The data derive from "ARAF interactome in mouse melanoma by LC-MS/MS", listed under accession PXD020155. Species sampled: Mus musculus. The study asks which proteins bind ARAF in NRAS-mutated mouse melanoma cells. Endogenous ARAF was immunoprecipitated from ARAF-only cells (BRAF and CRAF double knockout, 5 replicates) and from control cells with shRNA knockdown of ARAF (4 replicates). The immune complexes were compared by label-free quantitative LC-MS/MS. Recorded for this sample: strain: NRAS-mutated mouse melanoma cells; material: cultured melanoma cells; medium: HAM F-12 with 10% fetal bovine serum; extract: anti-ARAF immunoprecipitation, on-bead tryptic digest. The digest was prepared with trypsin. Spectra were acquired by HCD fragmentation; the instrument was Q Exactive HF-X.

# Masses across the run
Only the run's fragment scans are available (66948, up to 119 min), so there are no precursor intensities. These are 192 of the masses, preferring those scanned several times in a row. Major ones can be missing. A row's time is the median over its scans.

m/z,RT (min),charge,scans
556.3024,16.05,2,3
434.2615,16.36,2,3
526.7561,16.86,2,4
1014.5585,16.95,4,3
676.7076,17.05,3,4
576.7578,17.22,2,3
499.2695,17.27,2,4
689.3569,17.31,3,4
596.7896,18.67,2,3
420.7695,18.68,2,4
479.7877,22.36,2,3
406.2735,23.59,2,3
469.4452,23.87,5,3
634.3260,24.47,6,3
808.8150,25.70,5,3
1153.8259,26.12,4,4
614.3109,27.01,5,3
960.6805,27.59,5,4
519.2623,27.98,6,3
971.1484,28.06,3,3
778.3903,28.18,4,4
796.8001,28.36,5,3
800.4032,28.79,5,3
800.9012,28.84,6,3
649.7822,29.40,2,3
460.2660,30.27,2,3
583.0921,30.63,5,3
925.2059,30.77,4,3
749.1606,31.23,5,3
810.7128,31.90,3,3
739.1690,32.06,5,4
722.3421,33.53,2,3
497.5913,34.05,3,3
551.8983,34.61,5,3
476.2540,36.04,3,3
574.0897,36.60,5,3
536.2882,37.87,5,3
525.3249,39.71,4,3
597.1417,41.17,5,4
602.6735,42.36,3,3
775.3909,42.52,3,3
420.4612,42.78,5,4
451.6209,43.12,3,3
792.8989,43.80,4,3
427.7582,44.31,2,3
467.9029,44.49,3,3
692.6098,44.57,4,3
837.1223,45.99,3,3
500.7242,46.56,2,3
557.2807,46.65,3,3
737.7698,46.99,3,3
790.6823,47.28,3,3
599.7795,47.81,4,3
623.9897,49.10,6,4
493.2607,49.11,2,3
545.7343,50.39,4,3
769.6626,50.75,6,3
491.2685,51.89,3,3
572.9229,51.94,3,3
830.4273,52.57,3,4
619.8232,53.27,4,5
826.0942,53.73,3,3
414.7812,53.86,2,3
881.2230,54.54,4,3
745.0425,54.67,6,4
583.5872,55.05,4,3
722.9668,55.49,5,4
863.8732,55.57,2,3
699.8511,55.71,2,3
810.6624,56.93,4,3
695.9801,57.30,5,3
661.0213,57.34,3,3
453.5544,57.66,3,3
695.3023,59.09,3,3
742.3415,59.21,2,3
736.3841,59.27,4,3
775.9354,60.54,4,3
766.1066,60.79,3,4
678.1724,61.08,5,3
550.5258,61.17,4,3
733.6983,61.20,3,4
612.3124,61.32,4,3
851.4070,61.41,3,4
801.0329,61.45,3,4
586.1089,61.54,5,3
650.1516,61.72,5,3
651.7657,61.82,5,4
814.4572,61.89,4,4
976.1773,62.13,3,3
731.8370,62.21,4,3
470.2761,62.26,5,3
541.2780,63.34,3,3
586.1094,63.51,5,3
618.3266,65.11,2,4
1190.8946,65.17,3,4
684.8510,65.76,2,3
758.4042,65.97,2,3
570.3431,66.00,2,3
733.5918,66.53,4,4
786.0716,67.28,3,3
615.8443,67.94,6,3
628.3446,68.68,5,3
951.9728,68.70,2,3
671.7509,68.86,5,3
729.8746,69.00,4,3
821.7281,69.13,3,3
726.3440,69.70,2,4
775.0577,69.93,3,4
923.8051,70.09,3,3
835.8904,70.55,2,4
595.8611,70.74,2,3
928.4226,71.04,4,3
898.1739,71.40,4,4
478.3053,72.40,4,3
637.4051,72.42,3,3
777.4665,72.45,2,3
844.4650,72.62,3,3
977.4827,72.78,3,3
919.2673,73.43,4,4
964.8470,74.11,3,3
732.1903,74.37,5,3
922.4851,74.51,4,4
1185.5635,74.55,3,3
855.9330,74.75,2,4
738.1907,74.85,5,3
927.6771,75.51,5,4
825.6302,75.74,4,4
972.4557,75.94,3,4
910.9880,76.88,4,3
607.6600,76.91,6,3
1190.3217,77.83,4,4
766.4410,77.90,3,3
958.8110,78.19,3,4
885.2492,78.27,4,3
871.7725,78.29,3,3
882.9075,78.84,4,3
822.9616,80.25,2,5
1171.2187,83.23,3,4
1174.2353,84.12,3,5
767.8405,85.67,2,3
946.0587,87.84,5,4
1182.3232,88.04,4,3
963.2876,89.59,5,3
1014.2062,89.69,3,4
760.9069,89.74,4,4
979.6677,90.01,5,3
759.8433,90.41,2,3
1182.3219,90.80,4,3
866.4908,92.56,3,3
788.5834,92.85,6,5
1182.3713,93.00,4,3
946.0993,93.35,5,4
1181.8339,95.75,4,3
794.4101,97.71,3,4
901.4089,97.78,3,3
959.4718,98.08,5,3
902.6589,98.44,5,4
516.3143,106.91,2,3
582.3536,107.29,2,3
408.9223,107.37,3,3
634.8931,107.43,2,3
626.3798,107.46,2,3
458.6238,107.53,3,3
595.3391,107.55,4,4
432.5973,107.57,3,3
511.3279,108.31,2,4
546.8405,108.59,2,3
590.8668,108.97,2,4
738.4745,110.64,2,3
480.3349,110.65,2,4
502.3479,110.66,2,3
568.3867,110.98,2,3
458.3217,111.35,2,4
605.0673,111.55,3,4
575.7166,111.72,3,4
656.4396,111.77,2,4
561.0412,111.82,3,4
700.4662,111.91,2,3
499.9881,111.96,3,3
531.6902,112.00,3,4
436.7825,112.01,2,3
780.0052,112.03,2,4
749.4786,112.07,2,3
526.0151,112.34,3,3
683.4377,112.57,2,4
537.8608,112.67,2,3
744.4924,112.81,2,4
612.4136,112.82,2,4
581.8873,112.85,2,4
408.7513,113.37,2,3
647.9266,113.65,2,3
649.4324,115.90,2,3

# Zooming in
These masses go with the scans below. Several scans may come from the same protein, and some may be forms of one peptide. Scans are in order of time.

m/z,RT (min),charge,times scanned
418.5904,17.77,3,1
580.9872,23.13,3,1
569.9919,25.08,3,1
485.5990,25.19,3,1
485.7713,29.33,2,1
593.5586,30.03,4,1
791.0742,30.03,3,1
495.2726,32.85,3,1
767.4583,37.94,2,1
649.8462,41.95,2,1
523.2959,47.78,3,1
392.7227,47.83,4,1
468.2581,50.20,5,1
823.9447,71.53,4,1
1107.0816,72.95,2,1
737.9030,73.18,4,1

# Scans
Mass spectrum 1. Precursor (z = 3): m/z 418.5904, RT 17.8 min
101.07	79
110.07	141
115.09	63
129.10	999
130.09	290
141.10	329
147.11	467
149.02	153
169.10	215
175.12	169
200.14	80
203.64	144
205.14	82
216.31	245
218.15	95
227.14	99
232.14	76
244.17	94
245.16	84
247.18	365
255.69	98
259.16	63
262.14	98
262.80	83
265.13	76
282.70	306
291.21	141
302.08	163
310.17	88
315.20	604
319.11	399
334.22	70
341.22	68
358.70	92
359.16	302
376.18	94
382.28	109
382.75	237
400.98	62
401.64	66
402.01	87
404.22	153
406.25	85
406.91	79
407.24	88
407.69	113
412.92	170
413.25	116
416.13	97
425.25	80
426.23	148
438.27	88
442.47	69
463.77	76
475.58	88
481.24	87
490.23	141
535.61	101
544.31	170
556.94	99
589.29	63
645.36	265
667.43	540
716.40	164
Peaks accounted for: 101.07 Imm-Q; 129.10 y1-H2O+; 130.09 y1-NH3+; 147.11 y1+; 200.14 b2+; 218.15 y2+; 315.20 y3+; 358.70 y7++; 412.92 precursor-NH3+++; 425.25 y4-H2O+; 426.23 y4-NH3+; 463.77 y9++; 544.31 y5+; 645.36 y6+; 716.40 y7+
Sequences that fit:
#1 KAKPLATTQPAK, 0.99
Source protein: Microtubule-associated protein 4 (Map4, P27546)

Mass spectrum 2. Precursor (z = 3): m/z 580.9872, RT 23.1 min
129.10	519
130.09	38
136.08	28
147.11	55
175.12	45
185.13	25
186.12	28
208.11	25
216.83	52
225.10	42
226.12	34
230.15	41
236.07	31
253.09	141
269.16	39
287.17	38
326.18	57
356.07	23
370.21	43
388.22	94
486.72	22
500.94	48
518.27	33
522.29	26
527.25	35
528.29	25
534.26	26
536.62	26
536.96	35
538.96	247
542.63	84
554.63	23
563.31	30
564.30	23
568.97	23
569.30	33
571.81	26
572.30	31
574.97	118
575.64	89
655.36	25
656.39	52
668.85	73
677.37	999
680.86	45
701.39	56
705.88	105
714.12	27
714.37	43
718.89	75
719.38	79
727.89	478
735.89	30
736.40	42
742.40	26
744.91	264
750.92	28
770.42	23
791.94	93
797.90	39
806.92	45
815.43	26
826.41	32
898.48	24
Peaks accounted for: 175.12 y1+; 230.15 internal TK; 269.16 b3-H2O+; 287.17 b3+; 370.21 b4-H2O+; 388.22 b4+; 518.27 y4+; 528.29 y13+++; 572.30 y9++; 668.85 y11-NH3++; 677.37 y11++; 718.89 y12-H2O++; 719.38 y12-NH3++; 727.89 y12++; 791.94 y13++
Sequences that fit:
#1 GTKTPINRNQLTQNR, 0.90
Source protein: Metastasis-associated protein MTA2 (Mta2, Q9R190)

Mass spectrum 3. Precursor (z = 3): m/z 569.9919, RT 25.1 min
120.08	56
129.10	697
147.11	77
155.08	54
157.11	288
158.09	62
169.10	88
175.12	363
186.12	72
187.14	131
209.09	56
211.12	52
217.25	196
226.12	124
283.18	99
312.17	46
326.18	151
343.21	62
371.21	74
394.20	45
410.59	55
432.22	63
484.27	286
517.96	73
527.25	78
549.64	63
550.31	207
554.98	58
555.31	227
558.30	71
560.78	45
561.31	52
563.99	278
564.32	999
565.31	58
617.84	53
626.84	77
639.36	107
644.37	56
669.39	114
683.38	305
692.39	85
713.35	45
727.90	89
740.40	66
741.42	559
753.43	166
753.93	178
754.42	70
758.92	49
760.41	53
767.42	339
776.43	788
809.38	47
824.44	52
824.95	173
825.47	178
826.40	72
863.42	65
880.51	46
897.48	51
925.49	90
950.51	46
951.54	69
Peaks accounted for: 157.11 y1-H2O+; 158.09 y1-NH3+; 169.10 internal PA; 175.12 y1+; 326.18 y3-NH3+; 343.21 y3+; 371.21 y7++; 484.27 b10++; 517.96 y16+++; 550.31 b6-H2O+; 563.99 precursor-H2O+++; 564.32 precursor-NH3+++; 617.84 b13-H2O++; 626.84 b13++; 639.36 b7+; 644.37 y6+; 683.38 b14++; 692.39 y14++; 727.90 y15++; 740.40 b8+; 741.42 y7+; 758.92 b16-NH3++; 767.42 b16++; 776.43 y16++; 880.51 y8-NH3+; 950.51 b10-NH3+; 951.54 y9-NH3+
Sequences that fit:
#1 RPAAATATARPSTLPAR, 0.99
Source protein: Microtubule-associated protein 4 (Map4, P27546)

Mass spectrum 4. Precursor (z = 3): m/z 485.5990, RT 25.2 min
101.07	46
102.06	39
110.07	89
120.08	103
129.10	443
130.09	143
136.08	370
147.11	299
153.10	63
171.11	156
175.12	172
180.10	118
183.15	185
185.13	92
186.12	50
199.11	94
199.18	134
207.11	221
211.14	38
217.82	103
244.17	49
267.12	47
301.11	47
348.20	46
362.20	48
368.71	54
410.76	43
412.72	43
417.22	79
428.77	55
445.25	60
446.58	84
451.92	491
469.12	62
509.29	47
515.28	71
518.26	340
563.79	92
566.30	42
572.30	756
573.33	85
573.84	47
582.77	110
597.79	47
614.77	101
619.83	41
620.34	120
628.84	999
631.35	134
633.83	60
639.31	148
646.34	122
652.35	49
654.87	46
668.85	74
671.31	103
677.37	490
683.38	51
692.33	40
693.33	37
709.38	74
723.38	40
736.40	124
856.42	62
Relative to scan 2, the neutral mass is about 286.16 Da lighter. The peaks in common include scan 2's y1+, y4+, y9++ and y11++.
Peaks accounted for: 101.07 Imm-Q; 171.11 a2+; 175.12 y1+; 183.15 internal PI-CO; 199.11 b2+; 211.14 internal PI; 412.72 b7++; 417.22 y3+; 451.92 y11+++; 515.28 y8++; 518.26 y4+; 563.79 y9-NH3++; 572.30 y9++; 619.83 y10-H2O++; 620.34 y10-NH3++; 628.84 y10++; 631.35 y5+; 668.85 y11-NH3++; 677.37 y11++; 723.38 internal PINRNQ; 856.42 y7-NH3+
Sequences that fit:
#1 TPINRNQLTQNR, 0.99
Source protein: Metastasis-associated protein MTA2 (Mta2, Q9R190)

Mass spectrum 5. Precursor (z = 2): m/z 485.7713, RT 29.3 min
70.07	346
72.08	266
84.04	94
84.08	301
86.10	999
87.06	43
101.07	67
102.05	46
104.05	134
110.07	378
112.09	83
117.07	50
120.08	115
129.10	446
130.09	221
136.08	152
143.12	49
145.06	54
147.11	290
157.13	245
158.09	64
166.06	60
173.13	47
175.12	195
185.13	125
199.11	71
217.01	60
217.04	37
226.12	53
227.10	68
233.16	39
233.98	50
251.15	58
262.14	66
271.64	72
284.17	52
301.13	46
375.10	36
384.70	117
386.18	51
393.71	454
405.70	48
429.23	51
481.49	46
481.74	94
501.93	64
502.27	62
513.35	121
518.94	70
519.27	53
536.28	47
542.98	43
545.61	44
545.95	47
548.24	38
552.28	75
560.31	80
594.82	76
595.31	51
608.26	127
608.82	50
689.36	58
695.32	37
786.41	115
Peaks accounted for: 70.07 Imm-P; 84.04 Imm-E-H2O; 84.08 Imm-K-NH3; 86.10 Imm-L/I; 102.05 Imm-E; 110.07 Imm-H; 129.10 y1-H2O+; 130.09 y1-NH3+; 136.08 Imm-Y; 147.11 y1+; 157.13 a2+; 185.13 b2+; 199.11 internal PE-CO; 227.10 internal PE; 284.17 y2+; 301.13 internal YH; 384.70 y6-H2O++; 393.71 y6++; 429.23 y7++; 560.31 y4+; 689.36 y5+; 786.41 y6+
Sequences that fit:
#1 IAPELYHK, 0.90
Source protein: Lysine--tRNA ligase (Kars1, Q99MN1)

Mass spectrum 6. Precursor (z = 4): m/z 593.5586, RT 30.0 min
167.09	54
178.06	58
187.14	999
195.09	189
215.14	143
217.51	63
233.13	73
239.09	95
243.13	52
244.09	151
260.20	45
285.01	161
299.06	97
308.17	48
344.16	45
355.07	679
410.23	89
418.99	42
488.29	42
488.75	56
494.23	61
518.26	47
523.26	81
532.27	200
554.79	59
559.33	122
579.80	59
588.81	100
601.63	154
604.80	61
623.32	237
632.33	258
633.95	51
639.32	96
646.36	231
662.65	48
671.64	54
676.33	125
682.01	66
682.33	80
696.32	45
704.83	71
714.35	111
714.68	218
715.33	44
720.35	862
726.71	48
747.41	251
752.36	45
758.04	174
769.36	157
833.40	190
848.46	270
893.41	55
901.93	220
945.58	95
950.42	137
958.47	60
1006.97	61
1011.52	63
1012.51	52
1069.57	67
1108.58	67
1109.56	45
Peaks accounted for: 167.09 a2+; 195.09 b2+; 308.17 b3+; 488.29 y4+; 488.75 b9++; 523.26 b10-H2O++; 532.27 b10++; 554.79 y10++; 559.33 y5+; 579.80 b11-H2O++; 588.81 b11++; 623.32 b12-H2O++; 632.33 b12++; 646.36 y6+; 747.41 y7+; 848.46 y8+; 1011.52 y9+; 1108.58 y10+
Sequences that fit:
#1 GHLSRPEAQSLSPYTTSANRAK, 0.99
Source protein: Metastasis-associated protein MTA2 (Mta2, Q9R190)

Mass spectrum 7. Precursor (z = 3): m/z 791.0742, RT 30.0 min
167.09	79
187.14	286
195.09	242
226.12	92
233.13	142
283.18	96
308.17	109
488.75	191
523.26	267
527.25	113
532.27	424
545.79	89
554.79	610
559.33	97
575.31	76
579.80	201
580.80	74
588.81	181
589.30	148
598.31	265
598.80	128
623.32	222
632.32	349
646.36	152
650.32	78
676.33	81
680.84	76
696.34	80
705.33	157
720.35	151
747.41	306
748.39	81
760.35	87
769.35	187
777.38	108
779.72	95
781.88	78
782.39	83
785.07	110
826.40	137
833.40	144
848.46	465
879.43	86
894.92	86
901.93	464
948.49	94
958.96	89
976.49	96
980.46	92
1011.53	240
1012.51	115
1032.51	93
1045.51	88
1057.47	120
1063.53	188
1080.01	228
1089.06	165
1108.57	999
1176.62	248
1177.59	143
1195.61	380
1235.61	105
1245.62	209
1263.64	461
The same neutral mass as scan 6, at another charge and at about the same time. Shared peaks include that scan's b12++, y5+, y6+, y7+, y8+, y9+, y10+ and y10++.
Peaks accounted for: 167.09 a2+; 195.09 b2+; 308.17 b3+; 488.75 b9++; 523.26 b10-H2O++; 532.27 b10++; 545.79 y10-H2O++; 554.79 y10++; 559.33 y5+; 579.80 b11-H2O++; 588.81 b11++; 589.30 y11-H2O++; 598.31 y11++; 623.32 b12-H2O++; 632.32 b12++; 646.36 y6+; 680.84 b13++; 747.41 y7+; 785.07 precursor-H2O+++; 848.46 y8+; 976.49 b9+; 1011.53 y9+; 1032.51 y19++; 1045.51 b10-H2O+; 1063.53 b10+; 1089.06 y20++; 1108.57 y10+; 1176.62 b11+; 1177.59 y11-H2O+; 1195.61 y11+; 1245.62 b12-H2O+; 1263.64 b12+
Sequences that fit:
#1 GHLSRPEAQSLSPYTTSANRAK, 0.99
Source protein: Metastasis-associated protein MTA2 (Mta2, Q9R190)

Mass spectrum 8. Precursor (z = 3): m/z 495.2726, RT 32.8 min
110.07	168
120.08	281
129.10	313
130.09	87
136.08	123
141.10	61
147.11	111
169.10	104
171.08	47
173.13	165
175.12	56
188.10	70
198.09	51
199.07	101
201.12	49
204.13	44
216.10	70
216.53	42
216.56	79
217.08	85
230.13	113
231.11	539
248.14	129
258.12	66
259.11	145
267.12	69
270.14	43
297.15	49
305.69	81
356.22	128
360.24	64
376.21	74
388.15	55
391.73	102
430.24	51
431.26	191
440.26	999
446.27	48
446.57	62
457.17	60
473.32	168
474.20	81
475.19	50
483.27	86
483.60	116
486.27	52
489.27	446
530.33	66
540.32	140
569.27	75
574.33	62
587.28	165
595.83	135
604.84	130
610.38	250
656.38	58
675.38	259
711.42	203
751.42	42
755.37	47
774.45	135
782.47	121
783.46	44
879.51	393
Peaks accounted for: 110.07 Imm-H; 120.08 Imm-F; 129.10 y1-H2O+; 130.09 y1-NH3+; 141.10 internal PA-CO; 147.11 y1+; 169.10 internal PA; 173.13 internal SL-CO; 199.07 internal ES-H2O; 201.12 internal SL; 204.13 y2+; 217.08 internal ES; 248.14 a2+; 258.12 b2-H2O+; 259.11 b2-NH3+; 270.14 internal PAT; 305.69 y5++; 356.22 y6++; 360.24 y3+; 388.15 b3-NH3+; 391.73 y7++; 431.26 y8-H2O++; 440.26 y8++; 473.32 y4+; 474.20 b4-H2O+; 475.19 b4-NH3+; 489.27 precursor-H2O+++; 540.32 y10++; 587.28 b5-H2O+; 595.83 y11-H2O++; 604.84 y11++; 610.38 y5+; 711.42 y6+; 755.37 b7-H2O+; 782.47 y7+; 879.51 y8+
Sequences that fit:
#1 QFESLPATHIRGK, 0.99
Source protein: Metastasis-associated protein MTA2 (Mta2, Q9R190)

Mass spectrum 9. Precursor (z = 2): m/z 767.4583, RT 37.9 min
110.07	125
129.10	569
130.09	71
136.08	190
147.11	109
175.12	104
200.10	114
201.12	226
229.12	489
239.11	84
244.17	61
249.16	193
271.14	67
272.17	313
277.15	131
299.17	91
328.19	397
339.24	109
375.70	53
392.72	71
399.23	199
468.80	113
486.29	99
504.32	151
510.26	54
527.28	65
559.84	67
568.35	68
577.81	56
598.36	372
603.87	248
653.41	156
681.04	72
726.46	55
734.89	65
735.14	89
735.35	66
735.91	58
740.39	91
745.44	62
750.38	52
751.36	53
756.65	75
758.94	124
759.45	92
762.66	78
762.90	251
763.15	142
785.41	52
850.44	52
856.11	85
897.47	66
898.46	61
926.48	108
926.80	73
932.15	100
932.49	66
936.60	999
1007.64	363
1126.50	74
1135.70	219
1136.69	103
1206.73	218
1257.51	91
Peaks accounted for: 175.12 y1+; 200.10 internal AQ; 201.12 a2+; 229.12 b2+; 271.14 internal AQA; 272.17 y2+; 299.17 internal VAQ; 328.19 b3+; 339.24 internal PLK; 399.23 b4+; 468.80 y8++; 504.32 y9++; 510.26 b5-NH3+; 527.28 b5+; 559.84 y10-NH3++; 568.35 y10++; 598.36 y5+; 603.87 y11++; 653.41 y12++; 726.46 y6+; 936.60 y8+; 1007.64 y9+; 1135.70 y10+; 1206.73 y11+
Sequences that fit:
#1 DLVAQAPLKPKTPR, 0.99
Source protein: Metastasis-associated protein MTA2 (Mta2, Q9R190)

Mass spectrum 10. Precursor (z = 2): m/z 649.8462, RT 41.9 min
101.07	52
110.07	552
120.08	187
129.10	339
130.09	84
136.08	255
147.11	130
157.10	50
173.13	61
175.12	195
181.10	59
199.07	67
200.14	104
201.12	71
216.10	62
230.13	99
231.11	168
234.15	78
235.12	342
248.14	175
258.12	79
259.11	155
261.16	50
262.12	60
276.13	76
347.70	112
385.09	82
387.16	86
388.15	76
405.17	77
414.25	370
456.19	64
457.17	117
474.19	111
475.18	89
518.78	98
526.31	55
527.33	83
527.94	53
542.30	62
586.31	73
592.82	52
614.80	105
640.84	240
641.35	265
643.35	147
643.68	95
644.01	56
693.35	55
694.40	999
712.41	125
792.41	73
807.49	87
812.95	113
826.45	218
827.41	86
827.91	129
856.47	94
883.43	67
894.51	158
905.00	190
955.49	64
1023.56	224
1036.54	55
Against scan 8, the neutral mass is about 185.12 Da lighter. Moved by the same mass, divided by the ion's charge: scan 8's y3+ to 175.12 (y1+ here), y6+ to 526.31 (y4+ here), y8+ to 694.40 (y6+ here), y8++ to 347.70 (y6++ here).
Peaks accounted for: 101.07 a1+; 110.07 Imm-H; 120.08 Imm-F; 173.13 internal SL-CO; 175.12 y1+; 201.12 internal SL; 248.14 a2+; 258.12 b2-H2O+; 259.11 b2-NH3+; 276.13 b2+; 347.70 y6++; 387.16 b3-H2O+; 388.15 b3-NH3+; 405.17 b3+; 474.19 b4-H2O+; 475.18 b4-NH3+; 526.31 y4+; 640.84 precursor-H2O++; 641.35 precursor-H2O++ isotope; 694.40 y6+; 807.49 y7+; 894.51 y8+; 1023.56 y9+
Sequences that fit:
#1 QFESLPATHIR, 0.99
Source protein: Metastasis-associated protein MTA2 (Mta2, Q9R190)

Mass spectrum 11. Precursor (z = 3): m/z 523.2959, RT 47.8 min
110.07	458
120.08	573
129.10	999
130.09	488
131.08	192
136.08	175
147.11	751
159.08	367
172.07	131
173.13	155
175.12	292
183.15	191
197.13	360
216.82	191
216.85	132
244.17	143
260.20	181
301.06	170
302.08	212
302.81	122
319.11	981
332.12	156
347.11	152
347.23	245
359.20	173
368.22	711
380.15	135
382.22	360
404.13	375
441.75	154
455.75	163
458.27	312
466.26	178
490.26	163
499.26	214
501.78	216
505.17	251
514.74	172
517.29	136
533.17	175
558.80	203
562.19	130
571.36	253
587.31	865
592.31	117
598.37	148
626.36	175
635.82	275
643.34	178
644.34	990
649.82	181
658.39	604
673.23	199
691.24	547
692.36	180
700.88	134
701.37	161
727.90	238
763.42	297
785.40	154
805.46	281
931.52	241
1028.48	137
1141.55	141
Peaks accounted for: 110.07 Imm-H; 120.08 Imm-F; 175.12 y1+; 359.20 y3+; 382.22 b7++; 455.75 b8++; 458.27 y4+; 490.26 b9-H2O++; 499.26 b9++; 517.29 precursor-H2O+++; 571.36 y5+; 598.37 a6+; 626.36 b6+; 658.39 y6+; 727.90 y13++; 763.42 b7+; 805.46 y7+
Sequences that fit:
#1 IGERGIHFSIVSPR, 0.99
Source protein: Mediator of RNA polymerase II transcription subunit 25 (Med25, Q8VCB2)

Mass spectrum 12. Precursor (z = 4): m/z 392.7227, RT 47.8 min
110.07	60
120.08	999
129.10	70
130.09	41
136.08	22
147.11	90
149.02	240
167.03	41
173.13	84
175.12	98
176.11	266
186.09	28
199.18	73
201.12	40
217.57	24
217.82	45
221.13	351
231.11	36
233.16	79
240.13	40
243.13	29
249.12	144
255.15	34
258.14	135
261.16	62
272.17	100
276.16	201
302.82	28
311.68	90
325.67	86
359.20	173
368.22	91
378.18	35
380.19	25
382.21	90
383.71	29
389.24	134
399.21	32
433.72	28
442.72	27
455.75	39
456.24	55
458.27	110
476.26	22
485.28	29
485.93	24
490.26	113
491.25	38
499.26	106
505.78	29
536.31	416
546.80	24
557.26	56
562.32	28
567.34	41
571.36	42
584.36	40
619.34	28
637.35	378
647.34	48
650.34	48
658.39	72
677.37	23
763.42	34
The same neutral mass as scan 11, at another charge and at about the same time. Shared peaks include scan 11's b7++, b8++, b9++, y1+, y3+, y4+, y5+ and y6+.
Peaks accounted for: 110.07 Imm-H; 120.08 Imm-F; 175.12 y1+; 221.13 y4-NH3++; 255.15 b7+++; 272.17 y2+; 359.20 y3+; 382.21 b7++; 455.75 b8++; 458.27 y4+; 490.26 b9-H2O++; 499.26 b9++; 546.80 b10-H2O++; 571.36 y5+; 658.39 y6+; 763.42 b7+
Sequences that fit:
#1 IGERGIHFSIVSPR, 0.95
Source protein: Mediator of RNA polymerase II transcription subunit 25 (Med25, Q8VCB2)

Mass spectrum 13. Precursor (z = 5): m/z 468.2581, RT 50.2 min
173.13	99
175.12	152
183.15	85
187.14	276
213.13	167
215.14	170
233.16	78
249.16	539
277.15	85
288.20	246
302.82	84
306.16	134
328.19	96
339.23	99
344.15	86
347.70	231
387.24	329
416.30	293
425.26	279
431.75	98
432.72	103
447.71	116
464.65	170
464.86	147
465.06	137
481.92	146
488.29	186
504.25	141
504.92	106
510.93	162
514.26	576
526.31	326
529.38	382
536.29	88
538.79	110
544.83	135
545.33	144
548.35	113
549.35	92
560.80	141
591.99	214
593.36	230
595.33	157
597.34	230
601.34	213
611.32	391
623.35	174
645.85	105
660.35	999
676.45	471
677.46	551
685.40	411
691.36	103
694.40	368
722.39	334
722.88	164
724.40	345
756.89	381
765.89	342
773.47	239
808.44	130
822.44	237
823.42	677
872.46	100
Relative to scan 10, this peptide measures about 1038.58 Da heavier. The peaks in common include scan 10's y1+, y4+, y6+ and y6++.
Peaks accounted for: 175.12 y1+; 213.13 y3++; 288.20 y2+; 347.70 y6++; 425.26 y3+; 464.65 precursor-H2O^5; 464.86 precursor-NH3^5; 465.06 precursor-NH3^5 isotope; 481.92 b11+++; 510.93 b12+++; 526.31 y4+; 536.29 b4+; 597.34 y5+; 694.40 y6+; 722.39 b11++; 756.89 b12-H2O++; 765.89 b12++; 822.44 b13++
Sequences that fit:
#1 HRELFLSRQFESLPATHIR, 0.99
Source protein: Metastasis-associated protein MTA2 (Mta2, Q9R190)
Probably mixed in: IREDPLFIIRK (3+, m/z 467.29): 416.30 y3+; 514.26 b4+; 529.38 y4+; 611.32 b5+; 676.45 y5+; 724.40 b6+

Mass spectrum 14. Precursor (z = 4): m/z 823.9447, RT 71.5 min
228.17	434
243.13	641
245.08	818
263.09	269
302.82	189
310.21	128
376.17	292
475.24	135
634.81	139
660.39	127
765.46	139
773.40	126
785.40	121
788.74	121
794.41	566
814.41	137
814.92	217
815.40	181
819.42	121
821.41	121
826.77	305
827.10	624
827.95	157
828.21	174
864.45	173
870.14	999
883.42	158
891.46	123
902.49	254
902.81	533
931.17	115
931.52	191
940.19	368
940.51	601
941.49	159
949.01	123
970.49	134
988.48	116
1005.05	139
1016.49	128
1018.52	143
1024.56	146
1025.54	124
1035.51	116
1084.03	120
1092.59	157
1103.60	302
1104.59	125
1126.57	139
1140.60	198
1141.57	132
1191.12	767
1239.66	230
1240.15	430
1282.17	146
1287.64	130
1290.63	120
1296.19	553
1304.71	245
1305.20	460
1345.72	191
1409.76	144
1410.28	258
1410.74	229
Peaks accounted for: 228.17 b2+; 245.08 y2-H2O+; 263.09 y2+; 310.21 internal VPL; 376.17 y3+; 475.24 y4+; 660.39 b12++; 765.46 b14++; 814.41 y7+; 870.14 b25+++; 902.49 b26+++; 940.19 b27+++; 1296.19 b25-NH3++; 1304.71 b25++; 1305.20 b25++ isotope; 1409.76 b27++
Sequences that fit:
#1 VKPTLMTVRPPVPLPASSHPASTNEPIVLED, 0.90
Source protein: Metastasis-associated protein MTA2 (Mta2, Q9R190)

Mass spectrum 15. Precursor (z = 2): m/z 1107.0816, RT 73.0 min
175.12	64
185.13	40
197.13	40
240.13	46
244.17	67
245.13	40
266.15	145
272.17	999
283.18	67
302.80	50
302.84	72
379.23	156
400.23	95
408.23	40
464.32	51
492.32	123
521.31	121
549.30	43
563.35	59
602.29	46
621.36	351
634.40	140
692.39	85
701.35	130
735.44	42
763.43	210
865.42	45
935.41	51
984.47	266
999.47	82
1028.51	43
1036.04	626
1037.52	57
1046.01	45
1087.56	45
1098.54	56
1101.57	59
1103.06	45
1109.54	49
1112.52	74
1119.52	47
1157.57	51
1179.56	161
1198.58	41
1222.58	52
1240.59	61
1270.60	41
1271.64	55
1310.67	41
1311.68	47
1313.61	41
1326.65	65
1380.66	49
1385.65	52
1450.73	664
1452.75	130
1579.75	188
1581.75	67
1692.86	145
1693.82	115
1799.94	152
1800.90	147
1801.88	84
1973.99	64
Peaks accounted for: 175.12 y1+; 185.13 internal AL; 240.13 b3+; 266.15 internal APP; 272.17 y2+; 379.23 internal PPAL; 408.23 b5+; 492.32 internal PPALL; 521.31 b6+; 602.29 y5+; 621.36 internal PPALLE; 634.40 b7+; 701.35 y6+; 763.43 b8+; 984.47 y9+; 1036.04 y19++; 1112.52 y10+; 1222.58 y11-H2O+; 1240.59 y11+; 1450.73 y13+; 1579.75 y14+; 1692.86 y15+
Sequences that fit:
#1 AAPPALLEPLQQPADVSQDPR, 0.99
Source protein: Mediator of RNA polymerase II transcription subunit 25 (Med25, Q8VCB2)

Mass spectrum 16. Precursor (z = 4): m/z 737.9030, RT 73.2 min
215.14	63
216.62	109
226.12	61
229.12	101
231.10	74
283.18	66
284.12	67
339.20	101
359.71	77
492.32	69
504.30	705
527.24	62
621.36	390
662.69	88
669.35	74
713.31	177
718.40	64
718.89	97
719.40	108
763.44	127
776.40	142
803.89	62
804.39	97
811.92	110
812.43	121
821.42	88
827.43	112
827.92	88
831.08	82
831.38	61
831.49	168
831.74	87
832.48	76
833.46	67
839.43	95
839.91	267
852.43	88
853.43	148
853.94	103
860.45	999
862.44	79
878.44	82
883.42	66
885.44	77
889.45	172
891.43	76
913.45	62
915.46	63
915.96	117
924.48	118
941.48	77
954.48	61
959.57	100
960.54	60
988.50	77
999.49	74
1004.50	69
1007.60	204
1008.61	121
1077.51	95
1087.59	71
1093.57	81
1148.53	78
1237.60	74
Peaks accounted for: 284.12 internal PAD; 339.20 internal PLQ; 492.32 internal PPALL; 504.30 y8++; 621.36 internal PPALLE; 669.35 y11++; 718.89 y12++; 763.44 b8+; 776.40 y13++; 811.92 y14++; 812.43 y14++ isotope; 860.45 y15++; 915.46 y16-H2O++; 915.96 y16-NH3++; 924.48 y16++; 988.50 y17++; 1007.60 y8+; 1093.57 y19++
Sequences that fit:
#1 AAPPALLEPLQQPADVSQDPRHMVLVR, 0.90
Source protein: Mediator of RNA polymerase II transcription subunit 25 (Med25, Q8VCB2)

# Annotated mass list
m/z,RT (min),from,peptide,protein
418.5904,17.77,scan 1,KAKPLATTQPAK,Map4
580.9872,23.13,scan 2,GTKTPINRNQLTQNR,Mta2
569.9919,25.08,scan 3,RPAAATATARPSTLPAR,Map4
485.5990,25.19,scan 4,TPINRNQLTQNR,Mta2
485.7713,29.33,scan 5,IAPELYHK,Kars1
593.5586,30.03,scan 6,GHLSRPEAQSLSPYTTSANRAK,Mta2
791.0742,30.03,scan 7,GHLSRPEAQSLSPYTTSANRAK,Mta2
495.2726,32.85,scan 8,QFESLPATHIRGK,Mta2
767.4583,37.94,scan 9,DLVAQAPLKPKTPR,Mta2
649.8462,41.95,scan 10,QFESLPATHIR,Mta2
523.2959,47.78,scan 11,IGERGIHFSIVSPR,Med25
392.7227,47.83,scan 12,IGERGIHFSIVSPR,Med25
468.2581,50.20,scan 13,HRELFLSRQFESLPATHIR,Mta2
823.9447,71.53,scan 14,VKPTLMTVRPPVPLPASSHPASTNEPIVLED,Mta2
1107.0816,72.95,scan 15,AAPPALLEPLQQPADVSQDPR,Med25
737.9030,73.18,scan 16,AAPPALLEPLQQPADVSQDPRHMVLVR,Med25

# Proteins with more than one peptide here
- Scans 1 and 3: 2 peptides of Microtubule-associated protein 4 (Map4, P27546). These scans cover residues 671-682 and 726-742 of its 1125 residues.
- Scans 2, 4, 6, 7, 8, 9, 10, 13 and 14: 8 peptides of Metastasis-associated protein MTA2 (Mta2, Q9R190). These scans cover residues 85-105, 424-445, 523-551 and 638-668 of its 668 residues.
- Scans 11, 12, 15 and 16: 3 peptides of Mediator of RNA polymerase II transcription subunit 25 (Med25, Q8VCB2). These scans cover residues 173-186 and 198-224 of its 745 residues.